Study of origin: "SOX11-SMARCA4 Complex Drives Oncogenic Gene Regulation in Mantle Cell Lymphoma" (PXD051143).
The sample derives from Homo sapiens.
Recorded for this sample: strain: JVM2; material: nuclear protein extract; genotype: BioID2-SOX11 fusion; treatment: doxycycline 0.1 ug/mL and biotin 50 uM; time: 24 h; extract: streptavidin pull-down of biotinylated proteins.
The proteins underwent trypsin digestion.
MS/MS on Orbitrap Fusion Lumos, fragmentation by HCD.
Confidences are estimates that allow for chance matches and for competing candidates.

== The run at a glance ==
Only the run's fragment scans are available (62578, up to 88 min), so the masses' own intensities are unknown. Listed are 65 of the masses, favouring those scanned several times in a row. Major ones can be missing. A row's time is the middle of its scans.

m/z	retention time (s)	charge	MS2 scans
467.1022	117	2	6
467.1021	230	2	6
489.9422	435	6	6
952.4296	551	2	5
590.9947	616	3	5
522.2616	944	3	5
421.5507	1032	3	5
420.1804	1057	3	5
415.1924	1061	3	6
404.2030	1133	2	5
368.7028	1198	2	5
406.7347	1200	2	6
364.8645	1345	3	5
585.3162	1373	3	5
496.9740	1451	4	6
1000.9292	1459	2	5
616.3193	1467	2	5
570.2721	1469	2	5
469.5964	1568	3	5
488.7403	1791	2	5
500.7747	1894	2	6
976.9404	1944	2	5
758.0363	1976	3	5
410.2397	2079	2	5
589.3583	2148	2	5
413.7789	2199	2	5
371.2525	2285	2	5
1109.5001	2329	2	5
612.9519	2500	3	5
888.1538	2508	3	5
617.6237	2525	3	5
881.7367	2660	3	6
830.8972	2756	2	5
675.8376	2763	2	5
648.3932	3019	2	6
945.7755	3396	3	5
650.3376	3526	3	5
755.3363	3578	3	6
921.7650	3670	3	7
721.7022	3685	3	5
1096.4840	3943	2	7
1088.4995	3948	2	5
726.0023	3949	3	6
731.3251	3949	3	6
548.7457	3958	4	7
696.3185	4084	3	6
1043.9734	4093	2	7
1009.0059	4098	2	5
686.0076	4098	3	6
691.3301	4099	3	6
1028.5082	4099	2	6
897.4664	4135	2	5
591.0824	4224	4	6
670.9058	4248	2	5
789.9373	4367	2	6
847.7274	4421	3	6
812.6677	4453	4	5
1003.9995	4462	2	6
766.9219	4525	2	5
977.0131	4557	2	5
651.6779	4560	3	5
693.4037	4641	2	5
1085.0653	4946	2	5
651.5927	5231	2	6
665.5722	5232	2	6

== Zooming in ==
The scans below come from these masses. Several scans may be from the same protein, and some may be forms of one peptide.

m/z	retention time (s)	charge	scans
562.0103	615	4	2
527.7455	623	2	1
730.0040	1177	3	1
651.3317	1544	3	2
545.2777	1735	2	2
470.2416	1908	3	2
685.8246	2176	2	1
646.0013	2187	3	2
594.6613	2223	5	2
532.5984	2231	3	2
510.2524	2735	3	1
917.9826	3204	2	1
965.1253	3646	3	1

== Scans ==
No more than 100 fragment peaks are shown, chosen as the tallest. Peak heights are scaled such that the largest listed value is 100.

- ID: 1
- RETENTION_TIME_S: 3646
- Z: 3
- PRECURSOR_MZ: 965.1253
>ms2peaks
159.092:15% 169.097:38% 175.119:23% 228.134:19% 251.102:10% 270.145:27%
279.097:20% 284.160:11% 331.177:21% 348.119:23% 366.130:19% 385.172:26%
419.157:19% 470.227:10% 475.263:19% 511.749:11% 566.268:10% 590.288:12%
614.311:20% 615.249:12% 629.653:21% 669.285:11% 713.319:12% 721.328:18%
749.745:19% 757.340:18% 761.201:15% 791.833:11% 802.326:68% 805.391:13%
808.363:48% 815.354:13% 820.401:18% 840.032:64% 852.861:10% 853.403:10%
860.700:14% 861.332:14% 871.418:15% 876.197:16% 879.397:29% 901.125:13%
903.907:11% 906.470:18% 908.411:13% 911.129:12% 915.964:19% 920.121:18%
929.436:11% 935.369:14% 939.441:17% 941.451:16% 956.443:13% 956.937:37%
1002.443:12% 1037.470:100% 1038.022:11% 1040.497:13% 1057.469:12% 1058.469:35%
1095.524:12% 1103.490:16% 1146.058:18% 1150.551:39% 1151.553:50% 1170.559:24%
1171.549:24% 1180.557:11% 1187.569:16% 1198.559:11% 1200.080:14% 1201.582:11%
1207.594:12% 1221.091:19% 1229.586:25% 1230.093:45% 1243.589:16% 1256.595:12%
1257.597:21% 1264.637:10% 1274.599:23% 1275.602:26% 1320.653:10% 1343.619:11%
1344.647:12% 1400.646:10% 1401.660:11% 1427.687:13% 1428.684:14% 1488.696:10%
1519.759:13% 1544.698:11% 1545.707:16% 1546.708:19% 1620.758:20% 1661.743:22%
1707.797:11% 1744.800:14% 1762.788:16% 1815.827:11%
Likeliest peptide: GHTDNITSLTFSPDSGLIASASMDNSVR
Probability correct: 0.90
Protein: TAF5-like RNA polymerase II p300/CBP-associated factor-associated factor 65 kDa subunit 5L (TAF5L, O75529)
Marked peaks: 175.119 y1 | 470.227 b9 2+ | 475.263 y4 | 511.749 b10-H2O 2+ | 590.288 y5 | 721.328 y6 | 808.363 y7 | 879.397 y8 | 939.441 b9 | 1037.470 y10 | 1040.497 b10 | 1150.551 y11 | 1151.553 y11 13C | 1187.569 b11 | 1256.595 b12-H2O | 1274.599 b12 | 1275.602 b12 13C | 1320.653 y13

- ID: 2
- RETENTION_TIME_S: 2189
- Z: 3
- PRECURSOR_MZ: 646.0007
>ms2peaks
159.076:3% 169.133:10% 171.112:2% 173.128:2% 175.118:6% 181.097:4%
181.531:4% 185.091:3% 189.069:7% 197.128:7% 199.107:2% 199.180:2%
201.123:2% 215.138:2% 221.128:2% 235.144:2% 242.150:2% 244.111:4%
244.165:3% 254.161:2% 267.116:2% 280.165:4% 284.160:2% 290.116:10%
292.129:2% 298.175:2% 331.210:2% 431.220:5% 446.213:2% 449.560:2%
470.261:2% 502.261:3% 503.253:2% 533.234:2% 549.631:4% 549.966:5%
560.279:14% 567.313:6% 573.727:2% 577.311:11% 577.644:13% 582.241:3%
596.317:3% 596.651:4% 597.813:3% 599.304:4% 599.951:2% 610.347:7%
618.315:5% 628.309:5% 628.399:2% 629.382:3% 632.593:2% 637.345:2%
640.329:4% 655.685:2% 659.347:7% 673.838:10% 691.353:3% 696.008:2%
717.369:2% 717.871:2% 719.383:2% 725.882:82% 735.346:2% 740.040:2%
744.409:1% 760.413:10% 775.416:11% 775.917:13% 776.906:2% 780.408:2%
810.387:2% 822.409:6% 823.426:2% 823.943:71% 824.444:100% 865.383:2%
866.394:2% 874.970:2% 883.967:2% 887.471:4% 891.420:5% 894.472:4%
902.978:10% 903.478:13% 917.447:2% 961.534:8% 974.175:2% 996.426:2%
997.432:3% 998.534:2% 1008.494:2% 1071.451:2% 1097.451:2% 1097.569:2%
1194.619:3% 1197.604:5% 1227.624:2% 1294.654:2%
Likeliest peptide: MGTPVPRPPQDMGQIGVR
Probability correct: 0.99
Protein: Splicing factor 3B subunit 2 (SF3B2, Q13435)
Marked peaks: 175.118 y1 | 189.069 b2 | 280.165 TPV-H2O internal | 290.116 b3 | 298.175 TPV internal | 331.210 y3 | 549.631 y15 3+ | 549.966 y15 3+ 13C | 599.304 y11 2+ | 640.329 parent-NH3 3+ | 691.353 PRPPQD internal | 717.369 y13-NH3 2+ | 717.871 y13-NH3 2+ 13C | 725.882 y13 2+ | 760.413 y7 | 775.416 y14 2+ | 775.917 y14 2+ 13C | 823.943 y15 2+ | 824.444 y15 2+ 13C | 894.472 y17-NH3 2+ | 902.978 y17 2+ | 903.478 y17 2+ 13C | 1197.604 y11

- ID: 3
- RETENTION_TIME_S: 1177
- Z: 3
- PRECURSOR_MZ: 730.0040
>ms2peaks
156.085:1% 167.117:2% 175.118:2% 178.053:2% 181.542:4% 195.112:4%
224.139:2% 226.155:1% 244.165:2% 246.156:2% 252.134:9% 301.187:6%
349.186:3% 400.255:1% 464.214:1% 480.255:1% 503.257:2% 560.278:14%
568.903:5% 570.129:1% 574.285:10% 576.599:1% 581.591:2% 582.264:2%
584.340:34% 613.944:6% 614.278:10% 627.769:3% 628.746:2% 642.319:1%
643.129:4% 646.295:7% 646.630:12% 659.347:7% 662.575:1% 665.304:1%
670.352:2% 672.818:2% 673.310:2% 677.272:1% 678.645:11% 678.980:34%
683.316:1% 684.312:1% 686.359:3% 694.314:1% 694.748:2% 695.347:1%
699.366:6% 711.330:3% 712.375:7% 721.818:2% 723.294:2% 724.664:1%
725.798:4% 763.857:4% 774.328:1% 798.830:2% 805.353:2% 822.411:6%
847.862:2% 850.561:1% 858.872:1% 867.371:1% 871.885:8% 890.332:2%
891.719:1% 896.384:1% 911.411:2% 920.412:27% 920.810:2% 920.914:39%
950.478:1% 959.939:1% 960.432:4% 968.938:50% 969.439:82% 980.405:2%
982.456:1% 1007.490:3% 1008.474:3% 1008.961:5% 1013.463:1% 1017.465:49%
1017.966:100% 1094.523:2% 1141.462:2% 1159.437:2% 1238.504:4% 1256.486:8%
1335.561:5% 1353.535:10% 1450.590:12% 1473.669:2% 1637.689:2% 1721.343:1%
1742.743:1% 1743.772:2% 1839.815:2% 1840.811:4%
Likeliest peptide: GPPPPPGDENREMDDPSVGPK
Probability correct: 0.99
Protein: Splicing factor 3B subunit 2 (SF3B2, Q13435)
Marked peaks: 224.139 a3 | 226.155 y2-H2O | 244.165 y2 | 252.134 b3 | 301.187 y3 | 349.186 b4 | 400.255 y4 | 464.214 y9-H2O 2+ | 584.340 y6 | 646.295 y18 3+ | 646.630 y18 3+ 13C | 672.818 y12 2+ | 678.645 y19 3+ | 699.366 y7 | 871.885 y16 2+ | 911.411 y17-H2O 2+ | 920.412 y17 2+ | 920.914 y17 2+ 13C | 959.939 y18-H2O 2+ | 960.432 y18-NH3 2+ | 968.938 y18 2+ | 969.439 y18 2+ 13C | 1017.465 y19 2+ | 1017.966 y19 2+ 13C | 1473.669 y13 | 1839.815 y17 | 1840.811 y17 13C

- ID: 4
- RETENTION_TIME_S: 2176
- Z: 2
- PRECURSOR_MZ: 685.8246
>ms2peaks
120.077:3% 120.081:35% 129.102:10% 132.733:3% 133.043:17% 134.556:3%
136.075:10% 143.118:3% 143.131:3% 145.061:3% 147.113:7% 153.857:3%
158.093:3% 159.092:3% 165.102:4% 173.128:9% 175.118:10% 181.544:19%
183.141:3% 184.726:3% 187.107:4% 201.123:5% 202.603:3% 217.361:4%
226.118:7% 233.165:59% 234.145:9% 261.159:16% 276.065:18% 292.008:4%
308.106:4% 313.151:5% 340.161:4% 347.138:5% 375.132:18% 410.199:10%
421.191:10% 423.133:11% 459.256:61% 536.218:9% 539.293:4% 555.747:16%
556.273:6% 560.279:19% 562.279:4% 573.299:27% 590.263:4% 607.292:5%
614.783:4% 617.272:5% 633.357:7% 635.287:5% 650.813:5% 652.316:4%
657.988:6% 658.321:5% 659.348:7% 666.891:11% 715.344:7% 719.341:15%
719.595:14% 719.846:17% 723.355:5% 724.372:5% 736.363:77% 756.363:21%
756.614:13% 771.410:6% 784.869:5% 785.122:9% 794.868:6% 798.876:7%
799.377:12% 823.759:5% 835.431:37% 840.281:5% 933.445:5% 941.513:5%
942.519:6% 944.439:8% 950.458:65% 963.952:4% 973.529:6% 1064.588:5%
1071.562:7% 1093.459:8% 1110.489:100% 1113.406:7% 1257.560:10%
Likeliest peptide: LFC(+57.02)DVYNPQSK
Probability correct: 0.99
Protein: CXXC-type zinc finger protein 1 (CXXC1, Q9P0U4)
Marked peaks: 120.081 imm(F) | 129.102 y1-H2O | 133.043 imm(C(cam)) | 136.075 imm(Y) | 147.113 y1 | 226.118 PQ internal | 233.165 a2 | 234.145 y2 | 261.159 b2 | 276.065 C(+57.02)D internal | 308.106 FC(+57.02) internal | 313.151 PQS internal | 340.161 NPQ internal | 375.132 C(+57.02)DV internal | 421.191 b3 | 423.133 FC(+57.02)D internal | 459.256 y4 | 536.218 b4 | 555.747 y9 2+ | 556.273 y5-NH3 | 573.299 y5 | 607.292 a5 | 617.272 b5-H2O | 635.287 b5 | 719.341 y6-NH3 | 736.363 y6 | 835.431 y7 | 950.458 y8 | 1093.459 y9-NH3 | 1110.489 y9 | 1257.560 y10

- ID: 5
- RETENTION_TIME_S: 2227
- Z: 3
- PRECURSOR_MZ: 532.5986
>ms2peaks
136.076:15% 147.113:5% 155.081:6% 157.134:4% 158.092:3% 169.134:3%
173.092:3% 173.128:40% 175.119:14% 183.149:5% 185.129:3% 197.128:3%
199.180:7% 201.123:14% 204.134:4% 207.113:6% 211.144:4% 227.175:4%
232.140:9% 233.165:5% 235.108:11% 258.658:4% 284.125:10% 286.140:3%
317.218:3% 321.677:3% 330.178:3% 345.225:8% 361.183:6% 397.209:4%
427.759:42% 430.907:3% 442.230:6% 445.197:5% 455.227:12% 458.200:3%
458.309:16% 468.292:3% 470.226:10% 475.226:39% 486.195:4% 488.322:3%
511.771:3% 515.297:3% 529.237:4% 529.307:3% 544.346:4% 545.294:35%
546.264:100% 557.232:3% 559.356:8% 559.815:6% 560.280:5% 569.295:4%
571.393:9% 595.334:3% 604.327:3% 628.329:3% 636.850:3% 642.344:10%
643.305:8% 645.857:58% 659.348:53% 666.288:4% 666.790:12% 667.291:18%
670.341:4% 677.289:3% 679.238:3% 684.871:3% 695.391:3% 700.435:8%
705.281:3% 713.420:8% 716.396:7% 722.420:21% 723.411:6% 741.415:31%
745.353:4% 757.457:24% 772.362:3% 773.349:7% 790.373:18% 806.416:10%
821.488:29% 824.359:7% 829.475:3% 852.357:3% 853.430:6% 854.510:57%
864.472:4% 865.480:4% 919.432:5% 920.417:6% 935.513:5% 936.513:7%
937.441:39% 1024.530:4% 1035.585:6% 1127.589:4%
Likeliest peptide: LKNN(+0.98)GDFFIANEGR
Probability correct: 0.80
Other contenders: LKN(+0.98)NGDFFIANEGR - 0.20
Protein: Microspherule protein 1 (MCRS1, Q96EZ8)
Marked peaks (first sequence): 158.092 y1-NH3 | 175.119 y1 | 232.140 y2 | 330.178 y6 2+ | 361.183 y3 | 458.200 y4-NH3 | 475.226 y4 | 529.237 y5-NH3 | 546.264 y5 | 643.305 b6 | 659.348 y6 | 772.362 b7-H2O | 773.349 b7-NH3 | 790.373 b7 | 806.416 y7 | 919.432 b8-H2O | 920.417 b8-NH3 | 937.441 b8

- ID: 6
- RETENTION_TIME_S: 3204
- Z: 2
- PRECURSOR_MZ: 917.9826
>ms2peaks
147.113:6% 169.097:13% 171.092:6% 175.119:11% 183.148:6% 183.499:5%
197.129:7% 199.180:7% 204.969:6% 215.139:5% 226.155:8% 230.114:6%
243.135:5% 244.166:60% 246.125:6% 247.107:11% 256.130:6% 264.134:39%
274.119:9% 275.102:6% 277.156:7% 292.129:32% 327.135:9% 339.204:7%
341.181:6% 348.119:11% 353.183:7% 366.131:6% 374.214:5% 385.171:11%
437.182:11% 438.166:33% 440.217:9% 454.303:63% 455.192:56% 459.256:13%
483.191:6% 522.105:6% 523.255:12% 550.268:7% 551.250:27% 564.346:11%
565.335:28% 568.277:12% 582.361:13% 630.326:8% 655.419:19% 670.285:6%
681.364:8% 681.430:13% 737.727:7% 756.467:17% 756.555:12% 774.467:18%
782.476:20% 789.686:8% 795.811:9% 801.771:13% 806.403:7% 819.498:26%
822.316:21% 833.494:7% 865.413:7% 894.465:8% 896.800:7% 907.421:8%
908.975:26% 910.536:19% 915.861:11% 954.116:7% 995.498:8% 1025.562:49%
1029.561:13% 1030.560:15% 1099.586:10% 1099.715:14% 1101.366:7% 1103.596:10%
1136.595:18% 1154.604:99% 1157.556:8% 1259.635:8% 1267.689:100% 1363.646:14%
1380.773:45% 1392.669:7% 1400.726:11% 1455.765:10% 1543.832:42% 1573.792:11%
Likeliest peptide: QYYLLEDQTVQPLPK
Probability correct: 0.99
Protein: Microspherule protein 1 (MCRS1, Q96EZ8)
Marked peaks: 147.113 y1 | 215.139 LE-CO internal | 226.155 y2-H2O | 230.114 QT internal | 243.135 LE internal | 244.166 y2 | 264.134 a2 | 274.119 b2-H2O | 275.102 b2-NH3 | 277.156 YL internal | 292.129 b2 | 327.135 YY internal | 339.204 QPL internal | 437.182 b3-H2O | 438.166 b3-NH3 | 440.217 YYL internal | 454.303 y4 | 455.192 b3 | 550.268 b4-H2O | 551.250 b4-NH3 | 565.335 y5-NH3 | 568.277 b4 | 582.361 y5 | 681.364 b5 | 681.430 y6 | 782.476 y7 | 907.421 b7-H2O | 908.975 parent-H2O 2+ | 910.536 y8 | 1025.562 y9 | 1136.595 y10-H2O | 1154.604 y10 | 1267.689 y11 | 1363.646 b11-H2O | 1380.773 y12 | 1543.832 y13 | 1573.792 b13-H2O

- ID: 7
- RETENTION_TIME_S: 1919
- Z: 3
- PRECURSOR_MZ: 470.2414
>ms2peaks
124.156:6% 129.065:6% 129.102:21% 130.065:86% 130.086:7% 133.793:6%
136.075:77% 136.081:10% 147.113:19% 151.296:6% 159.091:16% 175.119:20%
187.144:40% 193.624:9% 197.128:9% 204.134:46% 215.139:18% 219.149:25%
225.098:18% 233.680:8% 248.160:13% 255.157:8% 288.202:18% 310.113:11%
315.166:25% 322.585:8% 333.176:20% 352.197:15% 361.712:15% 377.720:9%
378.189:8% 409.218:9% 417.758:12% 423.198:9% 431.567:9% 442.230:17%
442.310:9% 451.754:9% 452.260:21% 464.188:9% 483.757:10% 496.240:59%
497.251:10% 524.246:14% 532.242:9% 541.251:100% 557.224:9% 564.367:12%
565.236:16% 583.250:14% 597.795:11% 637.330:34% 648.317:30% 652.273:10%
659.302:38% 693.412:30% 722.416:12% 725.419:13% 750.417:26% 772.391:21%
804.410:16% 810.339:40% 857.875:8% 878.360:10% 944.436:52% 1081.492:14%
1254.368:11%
Likeliest peptide: LTIHGDLYYEGK
Probability correct: 0.99
Protein: Splicing factor 3B subunit 2 (SF3B2, Q13435)
Marked peaks: 129.102 y1-H2O | 130.086 y1-NH3 | 136.075 imm(Y) | 147.113 y1 | 187.144 a2 | 197.128 b2-H2O | 204.134 y2 | 215.139 b2 | 310.113 HGD internal | 315.166 y3-H2O | 333.176 y3 | 352.197 TIH internal | 409.218 TIHG internal | 423.198 IHGD internal | 496.240 y4 | 532.242 y9-H2O 2+ | 541.251 y9 2+ | 597.795 y10 2+ | 637.330 b6 | 648.317 y11 2+ | 659.302 y5 | 722.416 a7 | 750.417 b7 | 772.391 y6 | 944.436 y8 | 1081.492 y9

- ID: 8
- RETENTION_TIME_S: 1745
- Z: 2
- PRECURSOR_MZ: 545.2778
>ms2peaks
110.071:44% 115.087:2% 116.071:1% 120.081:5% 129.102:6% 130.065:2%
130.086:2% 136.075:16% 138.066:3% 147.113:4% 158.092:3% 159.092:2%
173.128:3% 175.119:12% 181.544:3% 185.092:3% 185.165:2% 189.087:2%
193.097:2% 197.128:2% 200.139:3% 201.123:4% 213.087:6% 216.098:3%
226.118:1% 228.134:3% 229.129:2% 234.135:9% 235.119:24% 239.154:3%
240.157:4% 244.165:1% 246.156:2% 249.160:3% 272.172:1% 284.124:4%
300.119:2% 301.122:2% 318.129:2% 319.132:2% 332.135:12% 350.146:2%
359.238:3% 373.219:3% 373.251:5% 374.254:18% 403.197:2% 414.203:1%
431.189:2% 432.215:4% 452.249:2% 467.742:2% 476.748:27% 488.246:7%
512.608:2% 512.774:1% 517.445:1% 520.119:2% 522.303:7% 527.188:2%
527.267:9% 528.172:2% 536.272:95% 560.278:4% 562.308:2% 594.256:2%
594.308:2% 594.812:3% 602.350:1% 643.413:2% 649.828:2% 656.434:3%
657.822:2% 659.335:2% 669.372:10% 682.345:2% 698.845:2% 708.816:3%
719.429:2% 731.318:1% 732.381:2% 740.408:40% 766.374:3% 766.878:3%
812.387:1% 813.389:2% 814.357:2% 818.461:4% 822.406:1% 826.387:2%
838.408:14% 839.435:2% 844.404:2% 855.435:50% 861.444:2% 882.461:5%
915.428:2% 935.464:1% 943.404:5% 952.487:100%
Likeliest peptide: HPDAFYLAR
Probability correct: 0.99
Protein: Microspherule protein 1 (MCRS1, Q96EZ8)
Marked peaks: 110.071 imm(H) | 120.081 imm(F) | 136.075 imm(Y) | 158.092 y1-NH3 | 175.119 y1 | 185.092 PD-CO internal | 213.087 PD internal | 229.129 y2-NH3 | 235.119 b2 | 246.156 y2 | 284.124 PDA internal | 332.135 b3-H2O | 350.146 b3 | 359.238 y3 | 431.189 PDAF internal | 467.742 y8-H2O 2+ | 476.748 y8 2+ | 522.303 y4 | 536.272 parent-H2O 2+ | 594.256 PDAFY internal | 669.372 y5 | 731.318 b6 | 740.408 y6 | 826.387 b7-H2O | 838.408 y7-NH3 | 844.404 b7 | 855.435 y7 | 915.428 b8 | 935.464 y8-NH3 | 952.487 y8

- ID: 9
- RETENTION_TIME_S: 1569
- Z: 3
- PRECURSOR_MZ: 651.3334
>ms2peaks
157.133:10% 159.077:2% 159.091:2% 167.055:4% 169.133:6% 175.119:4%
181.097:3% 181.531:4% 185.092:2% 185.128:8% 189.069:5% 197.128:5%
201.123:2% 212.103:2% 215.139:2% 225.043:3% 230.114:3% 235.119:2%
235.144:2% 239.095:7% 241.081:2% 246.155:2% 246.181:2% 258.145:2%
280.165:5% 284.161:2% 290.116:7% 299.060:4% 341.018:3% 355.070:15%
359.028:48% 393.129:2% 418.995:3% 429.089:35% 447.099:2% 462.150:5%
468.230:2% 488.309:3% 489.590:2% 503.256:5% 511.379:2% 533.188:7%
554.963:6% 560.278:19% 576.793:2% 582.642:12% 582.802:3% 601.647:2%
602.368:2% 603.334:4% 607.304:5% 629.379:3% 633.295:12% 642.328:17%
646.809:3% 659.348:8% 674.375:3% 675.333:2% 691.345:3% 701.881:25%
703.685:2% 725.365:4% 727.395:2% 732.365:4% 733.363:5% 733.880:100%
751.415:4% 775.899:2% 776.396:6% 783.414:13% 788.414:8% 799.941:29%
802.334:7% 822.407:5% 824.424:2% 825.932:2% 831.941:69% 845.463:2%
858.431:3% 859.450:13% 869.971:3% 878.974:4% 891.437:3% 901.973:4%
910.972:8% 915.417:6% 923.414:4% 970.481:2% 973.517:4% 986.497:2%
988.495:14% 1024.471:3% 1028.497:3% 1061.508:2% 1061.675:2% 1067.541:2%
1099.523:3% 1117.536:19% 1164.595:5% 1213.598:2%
Relative to scan 2, the neutral mass is about 16.00 Da heavier. Recurring here: scan 2's b2, b3 and y1. Shifted by that mass, divided by the ion's charge: that scan's y11 to 1213.598, y11 2+ to 607.304, y13 2+ to 733.880, y14 2+ to 783.414, y15 2+ to 831.941.
Likeliest peptide: MGTPVPRPPQDM(+15.99)GQIGVR
Probability correct: 0.98
Protein: Splicing factor 3B subunit 2 (SF3B2, Q13435)
Marked peaks: 175.119 y1 | 189.069 b2 | 290.116 b3 | 468.230 b5-H2O | 554.963 y15 3+ | 607.304 y11 2+ | 701.881 y13-CH4SO 2+ | 725.365 y13-NH3 2+ | 733.880 y13 2+ | 751.415 y14-CH4SO 2+ | 783.414 y14 2+ | 799.941 y15-CH4SO 2+ | 831.941 y15 2+ | 878.974 y17-CH4SO 2+ | 891.437 y8 | 901.973 y17-H2O 2+ | 910.972 y17 2+ | 1099.523 y10-NH3 | 1213.598 y11

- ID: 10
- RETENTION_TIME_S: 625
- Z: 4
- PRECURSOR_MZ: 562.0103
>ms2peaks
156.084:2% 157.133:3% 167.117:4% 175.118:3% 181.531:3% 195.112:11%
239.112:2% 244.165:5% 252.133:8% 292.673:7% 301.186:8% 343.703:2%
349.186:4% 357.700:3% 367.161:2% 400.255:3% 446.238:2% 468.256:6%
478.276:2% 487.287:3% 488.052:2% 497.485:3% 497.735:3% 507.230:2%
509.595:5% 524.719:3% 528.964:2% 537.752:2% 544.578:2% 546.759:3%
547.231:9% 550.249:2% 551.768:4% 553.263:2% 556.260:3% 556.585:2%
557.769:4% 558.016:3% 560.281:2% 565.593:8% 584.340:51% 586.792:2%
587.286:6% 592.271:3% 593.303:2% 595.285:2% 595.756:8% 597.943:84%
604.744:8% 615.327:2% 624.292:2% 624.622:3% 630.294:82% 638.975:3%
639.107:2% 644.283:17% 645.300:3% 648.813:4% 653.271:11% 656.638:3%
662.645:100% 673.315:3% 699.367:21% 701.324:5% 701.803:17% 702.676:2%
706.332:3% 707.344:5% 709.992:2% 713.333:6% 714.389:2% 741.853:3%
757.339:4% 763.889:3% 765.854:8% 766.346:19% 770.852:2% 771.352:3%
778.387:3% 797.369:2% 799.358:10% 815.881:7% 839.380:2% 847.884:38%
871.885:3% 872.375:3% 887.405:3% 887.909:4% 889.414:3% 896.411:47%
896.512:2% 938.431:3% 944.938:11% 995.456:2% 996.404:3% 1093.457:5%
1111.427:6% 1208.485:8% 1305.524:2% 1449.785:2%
Against scan 3, the neutral mass is about 57.02 Da heavier. Shared peaks include scan 3's b3, b4, y2, y3, y4, y6 and y7. Shifted by that mass, divided by the ion's charge: scan 3's y12 2+ to 701.324.
Likeliest peptide: GPPPPPGDENREM(+57.02)DDPSVGPK
Probability correct: 0.60
Other contenders: GPPPPPGDENRE(+57.02)MDDPSVGPK - 0.15; something else - 0.25
Protein: Splicing factor 3B subunit 2 (SF3B2, Q13435), if the peptide is right
Marked peaks (first sequence): 244.165 y2 | 252.133 b3 | 292.673 y6 2+ | 301.186 y3 | 349.186 b4 | 400.255 y4 | 446.238 b5 | 487.287 y5 | 557.769 b11 2+ | 584.340 y6 | 699.367 y7 | 701.324 y12 2+ | 757.339 y13-NH3 2+ | 797.369 y8-NH3

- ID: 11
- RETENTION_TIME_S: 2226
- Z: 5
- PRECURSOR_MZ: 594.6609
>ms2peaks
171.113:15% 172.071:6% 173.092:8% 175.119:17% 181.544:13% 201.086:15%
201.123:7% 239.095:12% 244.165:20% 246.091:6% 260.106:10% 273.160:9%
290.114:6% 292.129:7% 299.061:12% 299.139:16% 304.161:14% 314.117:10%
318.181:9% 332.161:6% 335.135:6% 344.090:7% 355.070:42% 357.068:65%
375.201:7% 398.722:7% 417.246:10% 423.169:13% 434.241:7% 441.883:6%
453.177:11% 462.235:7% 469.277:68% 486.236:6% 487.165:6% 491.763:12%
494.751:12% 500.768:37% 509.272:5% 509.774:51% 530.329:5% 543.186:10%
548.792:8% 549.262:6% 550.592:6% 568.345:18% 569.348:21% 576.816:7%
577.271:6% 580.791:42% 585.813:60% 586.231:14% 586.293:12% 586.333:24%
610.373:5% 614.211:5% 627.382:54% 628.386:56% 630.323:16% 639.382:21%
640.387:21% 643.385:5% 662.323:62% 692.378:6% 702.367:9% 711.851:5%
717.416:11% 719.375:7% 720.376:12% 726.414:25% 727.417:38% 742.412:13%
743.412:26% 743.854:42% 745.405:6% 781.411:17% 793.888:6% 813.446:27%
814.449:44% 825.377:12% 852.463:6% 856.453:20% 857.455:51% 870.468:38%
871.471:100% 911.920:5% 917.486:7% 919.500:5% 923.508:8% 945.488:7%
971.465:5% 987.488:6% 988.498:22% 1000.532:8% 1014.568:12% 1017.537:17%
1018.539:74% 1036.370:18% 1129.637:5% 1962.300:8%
Likeliest peptide: VC(+57.02)YYYDGDIGNYYYGQGHPM(+15.99)KPHR
Probability correct: 0.90
Protein: Histone deacetylase 2 (HDAC2, Q92769)
Marked peaks: 175.119 y1 | 260.106 b2 | 423.169 b3 | 441.883 y11 3+ | 548.792 y10-CH4SO 2+ | 550.592 y13 3+ | 580.791 y10 2+ | 586.231 b4 | 630.323 y11-CH4SO 2+ | 662.323 y11 2+ | 711.851 y12-CH4SO 2+ | 717.416 y6-CH4SO | 743.854 y12 2+ | 781.411 y6 | 825.377 y13 2+ | 1036.370 b8
Probably mixed in: GIFGSSAVPQPK/2 at m/z 594.32, with 171.113 b2 | 244.165 y2 | 318.181 b3 | 375.201 b4 | 462.235 b5 | 469.277 y4 | 549.262 b6 | 568.345 y5 | 639.382 y6 | 719.375 b8 | 726.414 y7 | 813.446 y8 | 870.468 y9 | 1017.537 y10

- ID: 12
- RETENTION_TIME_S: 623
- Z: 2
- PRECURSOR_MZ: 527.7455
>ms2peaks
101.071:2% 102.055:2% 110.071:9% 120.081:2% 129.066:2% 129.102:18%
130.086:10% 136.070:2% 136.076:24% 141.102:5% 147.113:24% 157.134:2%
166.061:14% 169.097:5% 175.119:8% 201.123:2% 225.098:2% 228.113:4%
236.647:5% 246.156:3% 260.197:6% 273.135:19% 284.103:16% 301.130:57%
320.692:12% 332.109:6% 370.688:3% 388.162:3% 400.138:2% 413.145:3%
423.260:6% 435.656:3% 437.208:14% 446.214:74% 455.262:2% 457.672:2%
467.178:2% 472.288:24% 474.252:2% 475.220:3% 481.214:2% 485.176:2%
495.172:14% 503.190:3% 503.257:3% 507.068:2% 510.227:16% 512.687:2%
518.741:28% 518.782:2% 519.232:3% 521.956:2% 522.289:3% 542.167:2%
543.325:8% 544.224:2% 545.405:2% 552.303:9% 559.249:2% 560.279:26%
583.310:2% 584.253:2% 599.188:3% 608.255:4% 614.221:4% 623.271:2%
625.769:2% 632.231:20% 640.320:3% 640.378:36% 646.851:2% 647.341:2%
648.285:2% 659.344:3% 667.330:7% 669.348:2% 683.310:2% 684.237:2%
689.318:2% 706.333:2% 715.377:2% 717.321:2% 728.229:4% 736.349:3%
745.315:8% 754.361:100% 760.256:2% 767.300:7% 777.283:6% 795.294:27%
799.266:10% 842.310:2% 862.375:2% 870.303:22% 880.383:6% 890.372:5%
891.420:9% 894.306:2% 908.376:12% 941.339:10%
Likeliest peptide: YHSDEYIK
Probability correct: 0.99
Protein: Histone deacetylase 2 (HDAC2, Q92769)
Marked peaks: 102.055 imm(E) | 110.071 imm(H) | 129.102 y1-H2O | 130.086 y1-NH3 | 136.076 imm(Y) | 147.113 y1 | 225.098 HS internal | 260.197 y2 | 273.135 a2 | 301.130 b2 | 332.109 SDE internal | 388.162 b3 | 423.260 y3 | 437.208 y7-H2O 2+ | 446.214 y7 2+ | 485.176 b4-H2O | 495.172 SDEY internal | 503.190 b4 | 518.741 parent-H2O 2+ | 519.232 parent-NH3 2+ | 552.303 y4 | 614.221 b5-H2O | 632.231 b5 | 667.330 y5 | 736.349 y6-H2O | 754.361 y6 | 767.300 a6 | 777.283 b6-H2O | 795.294 b6 | 880.383 a7 | 890.372 b7-H2O | 891.420 y7 | 908.376 b7

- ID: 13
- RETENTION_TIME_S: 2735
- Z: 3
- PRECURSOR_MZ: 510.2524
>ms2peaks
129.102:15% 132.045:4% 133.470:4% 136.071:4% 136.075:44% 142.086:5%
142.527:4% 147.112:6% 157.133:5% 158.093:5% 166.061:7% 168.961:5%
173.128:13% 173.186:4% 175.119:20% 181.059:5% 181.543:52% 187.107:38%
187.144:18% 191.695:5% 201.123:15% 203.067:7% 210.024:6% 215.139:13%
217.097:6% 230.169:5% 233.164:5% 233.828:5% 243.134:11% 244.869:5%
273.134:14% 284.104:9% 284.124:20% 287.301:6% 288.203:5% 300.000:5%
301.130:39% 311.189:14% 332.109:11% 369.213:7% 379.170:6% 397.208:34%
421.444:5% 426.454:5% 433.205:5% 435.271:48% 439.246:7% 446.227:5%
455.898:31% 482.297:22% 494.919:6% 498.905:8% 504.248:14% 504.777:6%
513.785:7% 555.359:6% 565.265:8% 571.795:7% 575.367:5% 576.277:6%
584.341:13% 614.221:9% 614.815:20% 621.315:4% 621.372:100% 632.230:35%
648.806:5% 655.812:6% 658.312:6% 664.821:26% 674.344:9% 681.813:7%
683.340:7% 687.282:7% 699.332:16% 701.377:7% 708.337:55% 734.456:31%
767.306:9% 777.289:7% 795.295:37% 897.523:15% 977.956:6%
Compared with scan 12, the neutral mass is about 474.26 Da heavier. Recurring here: scan 12's b2, b5 and b6. Moved by the same mass, divided by the ion's charge: scan 12's y1 to 621.372 (y4 here), y2 to 734.456 (y5 here), y3 to 897.523 (y6 here), y7 2+ to 683.340 (y10 2+ here).
Likeliest peptide: YHSDEYIK(+58.01)FLR
Probability correct: 0.75
Other contenders: something else - 0.25
Protein: Histone deacetylase 2 (HDAC2, Q92769), if the peptide is right
Marked peaks: 136.075 imm(Y) | 158.093 y1-NH3 | 175.119 y1 | 203.067 SD internal | 273.134 a2 | 288.203 y2 | 301.130 b2 | 311.189 y4 2+ | 332.109 SDE internal | 435.271 y3 | 455.898 y10 3+ | 504.248 parent-H2O 3+ | 504.777 y7-H2O 2+ | 513.785 y7 2+ | 614.221 b5-H2O | 614.815 y9 2+ | 621.372 y4 | 632.230 b5 | 674.344 y10-H2O 2+ | 683.340 y10 2+ | 734.456 y5 | 777.289 b6-H2O | 795.295 b6 | 897.523 y6

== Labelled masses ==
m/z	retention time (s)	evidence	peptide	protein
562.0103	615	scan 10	GPPPPPGDENREM(+57.02)DDPSVGPK (uncertain)	SF3B2, if the peptide is right
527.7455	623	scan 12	YHSDEYIK	HDAC2
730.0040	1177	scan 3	GPPPPPGDENREMDDPSVGPK	SF3B2
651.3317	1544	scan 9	MGTPVPRPPQDM(+15.99)GQIGVR	SF3B2
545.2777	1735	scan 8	HPDAFYLAR	MCRS1
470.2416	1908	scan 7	LTIHGDLYYEGK	SF3B2
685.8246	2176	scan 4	LFC(+57.02)DVYNPQSK	CXXC1
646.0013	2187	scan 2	MGTPVPRPPQDMGQIGVR	SF3B2
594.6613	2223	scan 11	VC(+57.02)YYYDGDIGNYYYGQGHPM(+15.99)KPHR	HDAC2
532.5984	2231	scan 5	LKNN(+0.98)GDFFIANEGR (site uncertain)	MCRS1
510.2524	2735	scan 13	YHSDEYIK(+58.01)FLR (uncertain)	HDAC2, if the peptide is right
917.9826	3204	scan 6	QYYLLEDQTVQPLPK	MCRS1
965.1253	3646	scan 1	GHTDNITSLTFSPDSGLIASASMDNSVR	TAF5L

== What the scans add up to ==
- Scans 2, 3, 7 and 9: 3 peptides of Splicing factor 3B subunit 2 (SF3B2, Q13435). These scans cover residues 199-216, 248-268 and 584-595 of its 895 residues. Scan 10 may belong here too.
- Scans 5, 6 and 8: 3 peptides of Microspherule protein 1 (MCRS1, Q96EZ8). These scans cover residues 238-246, 260-274 and 396-409 of its 462 residues.
- Scans 11 and 12: 2 peptides of Histone deacetylase 2 (HDAC2, Q92769). These scans cover residues 12-35 and 68-75 of its 488 residues. Scan 13 may belong here too.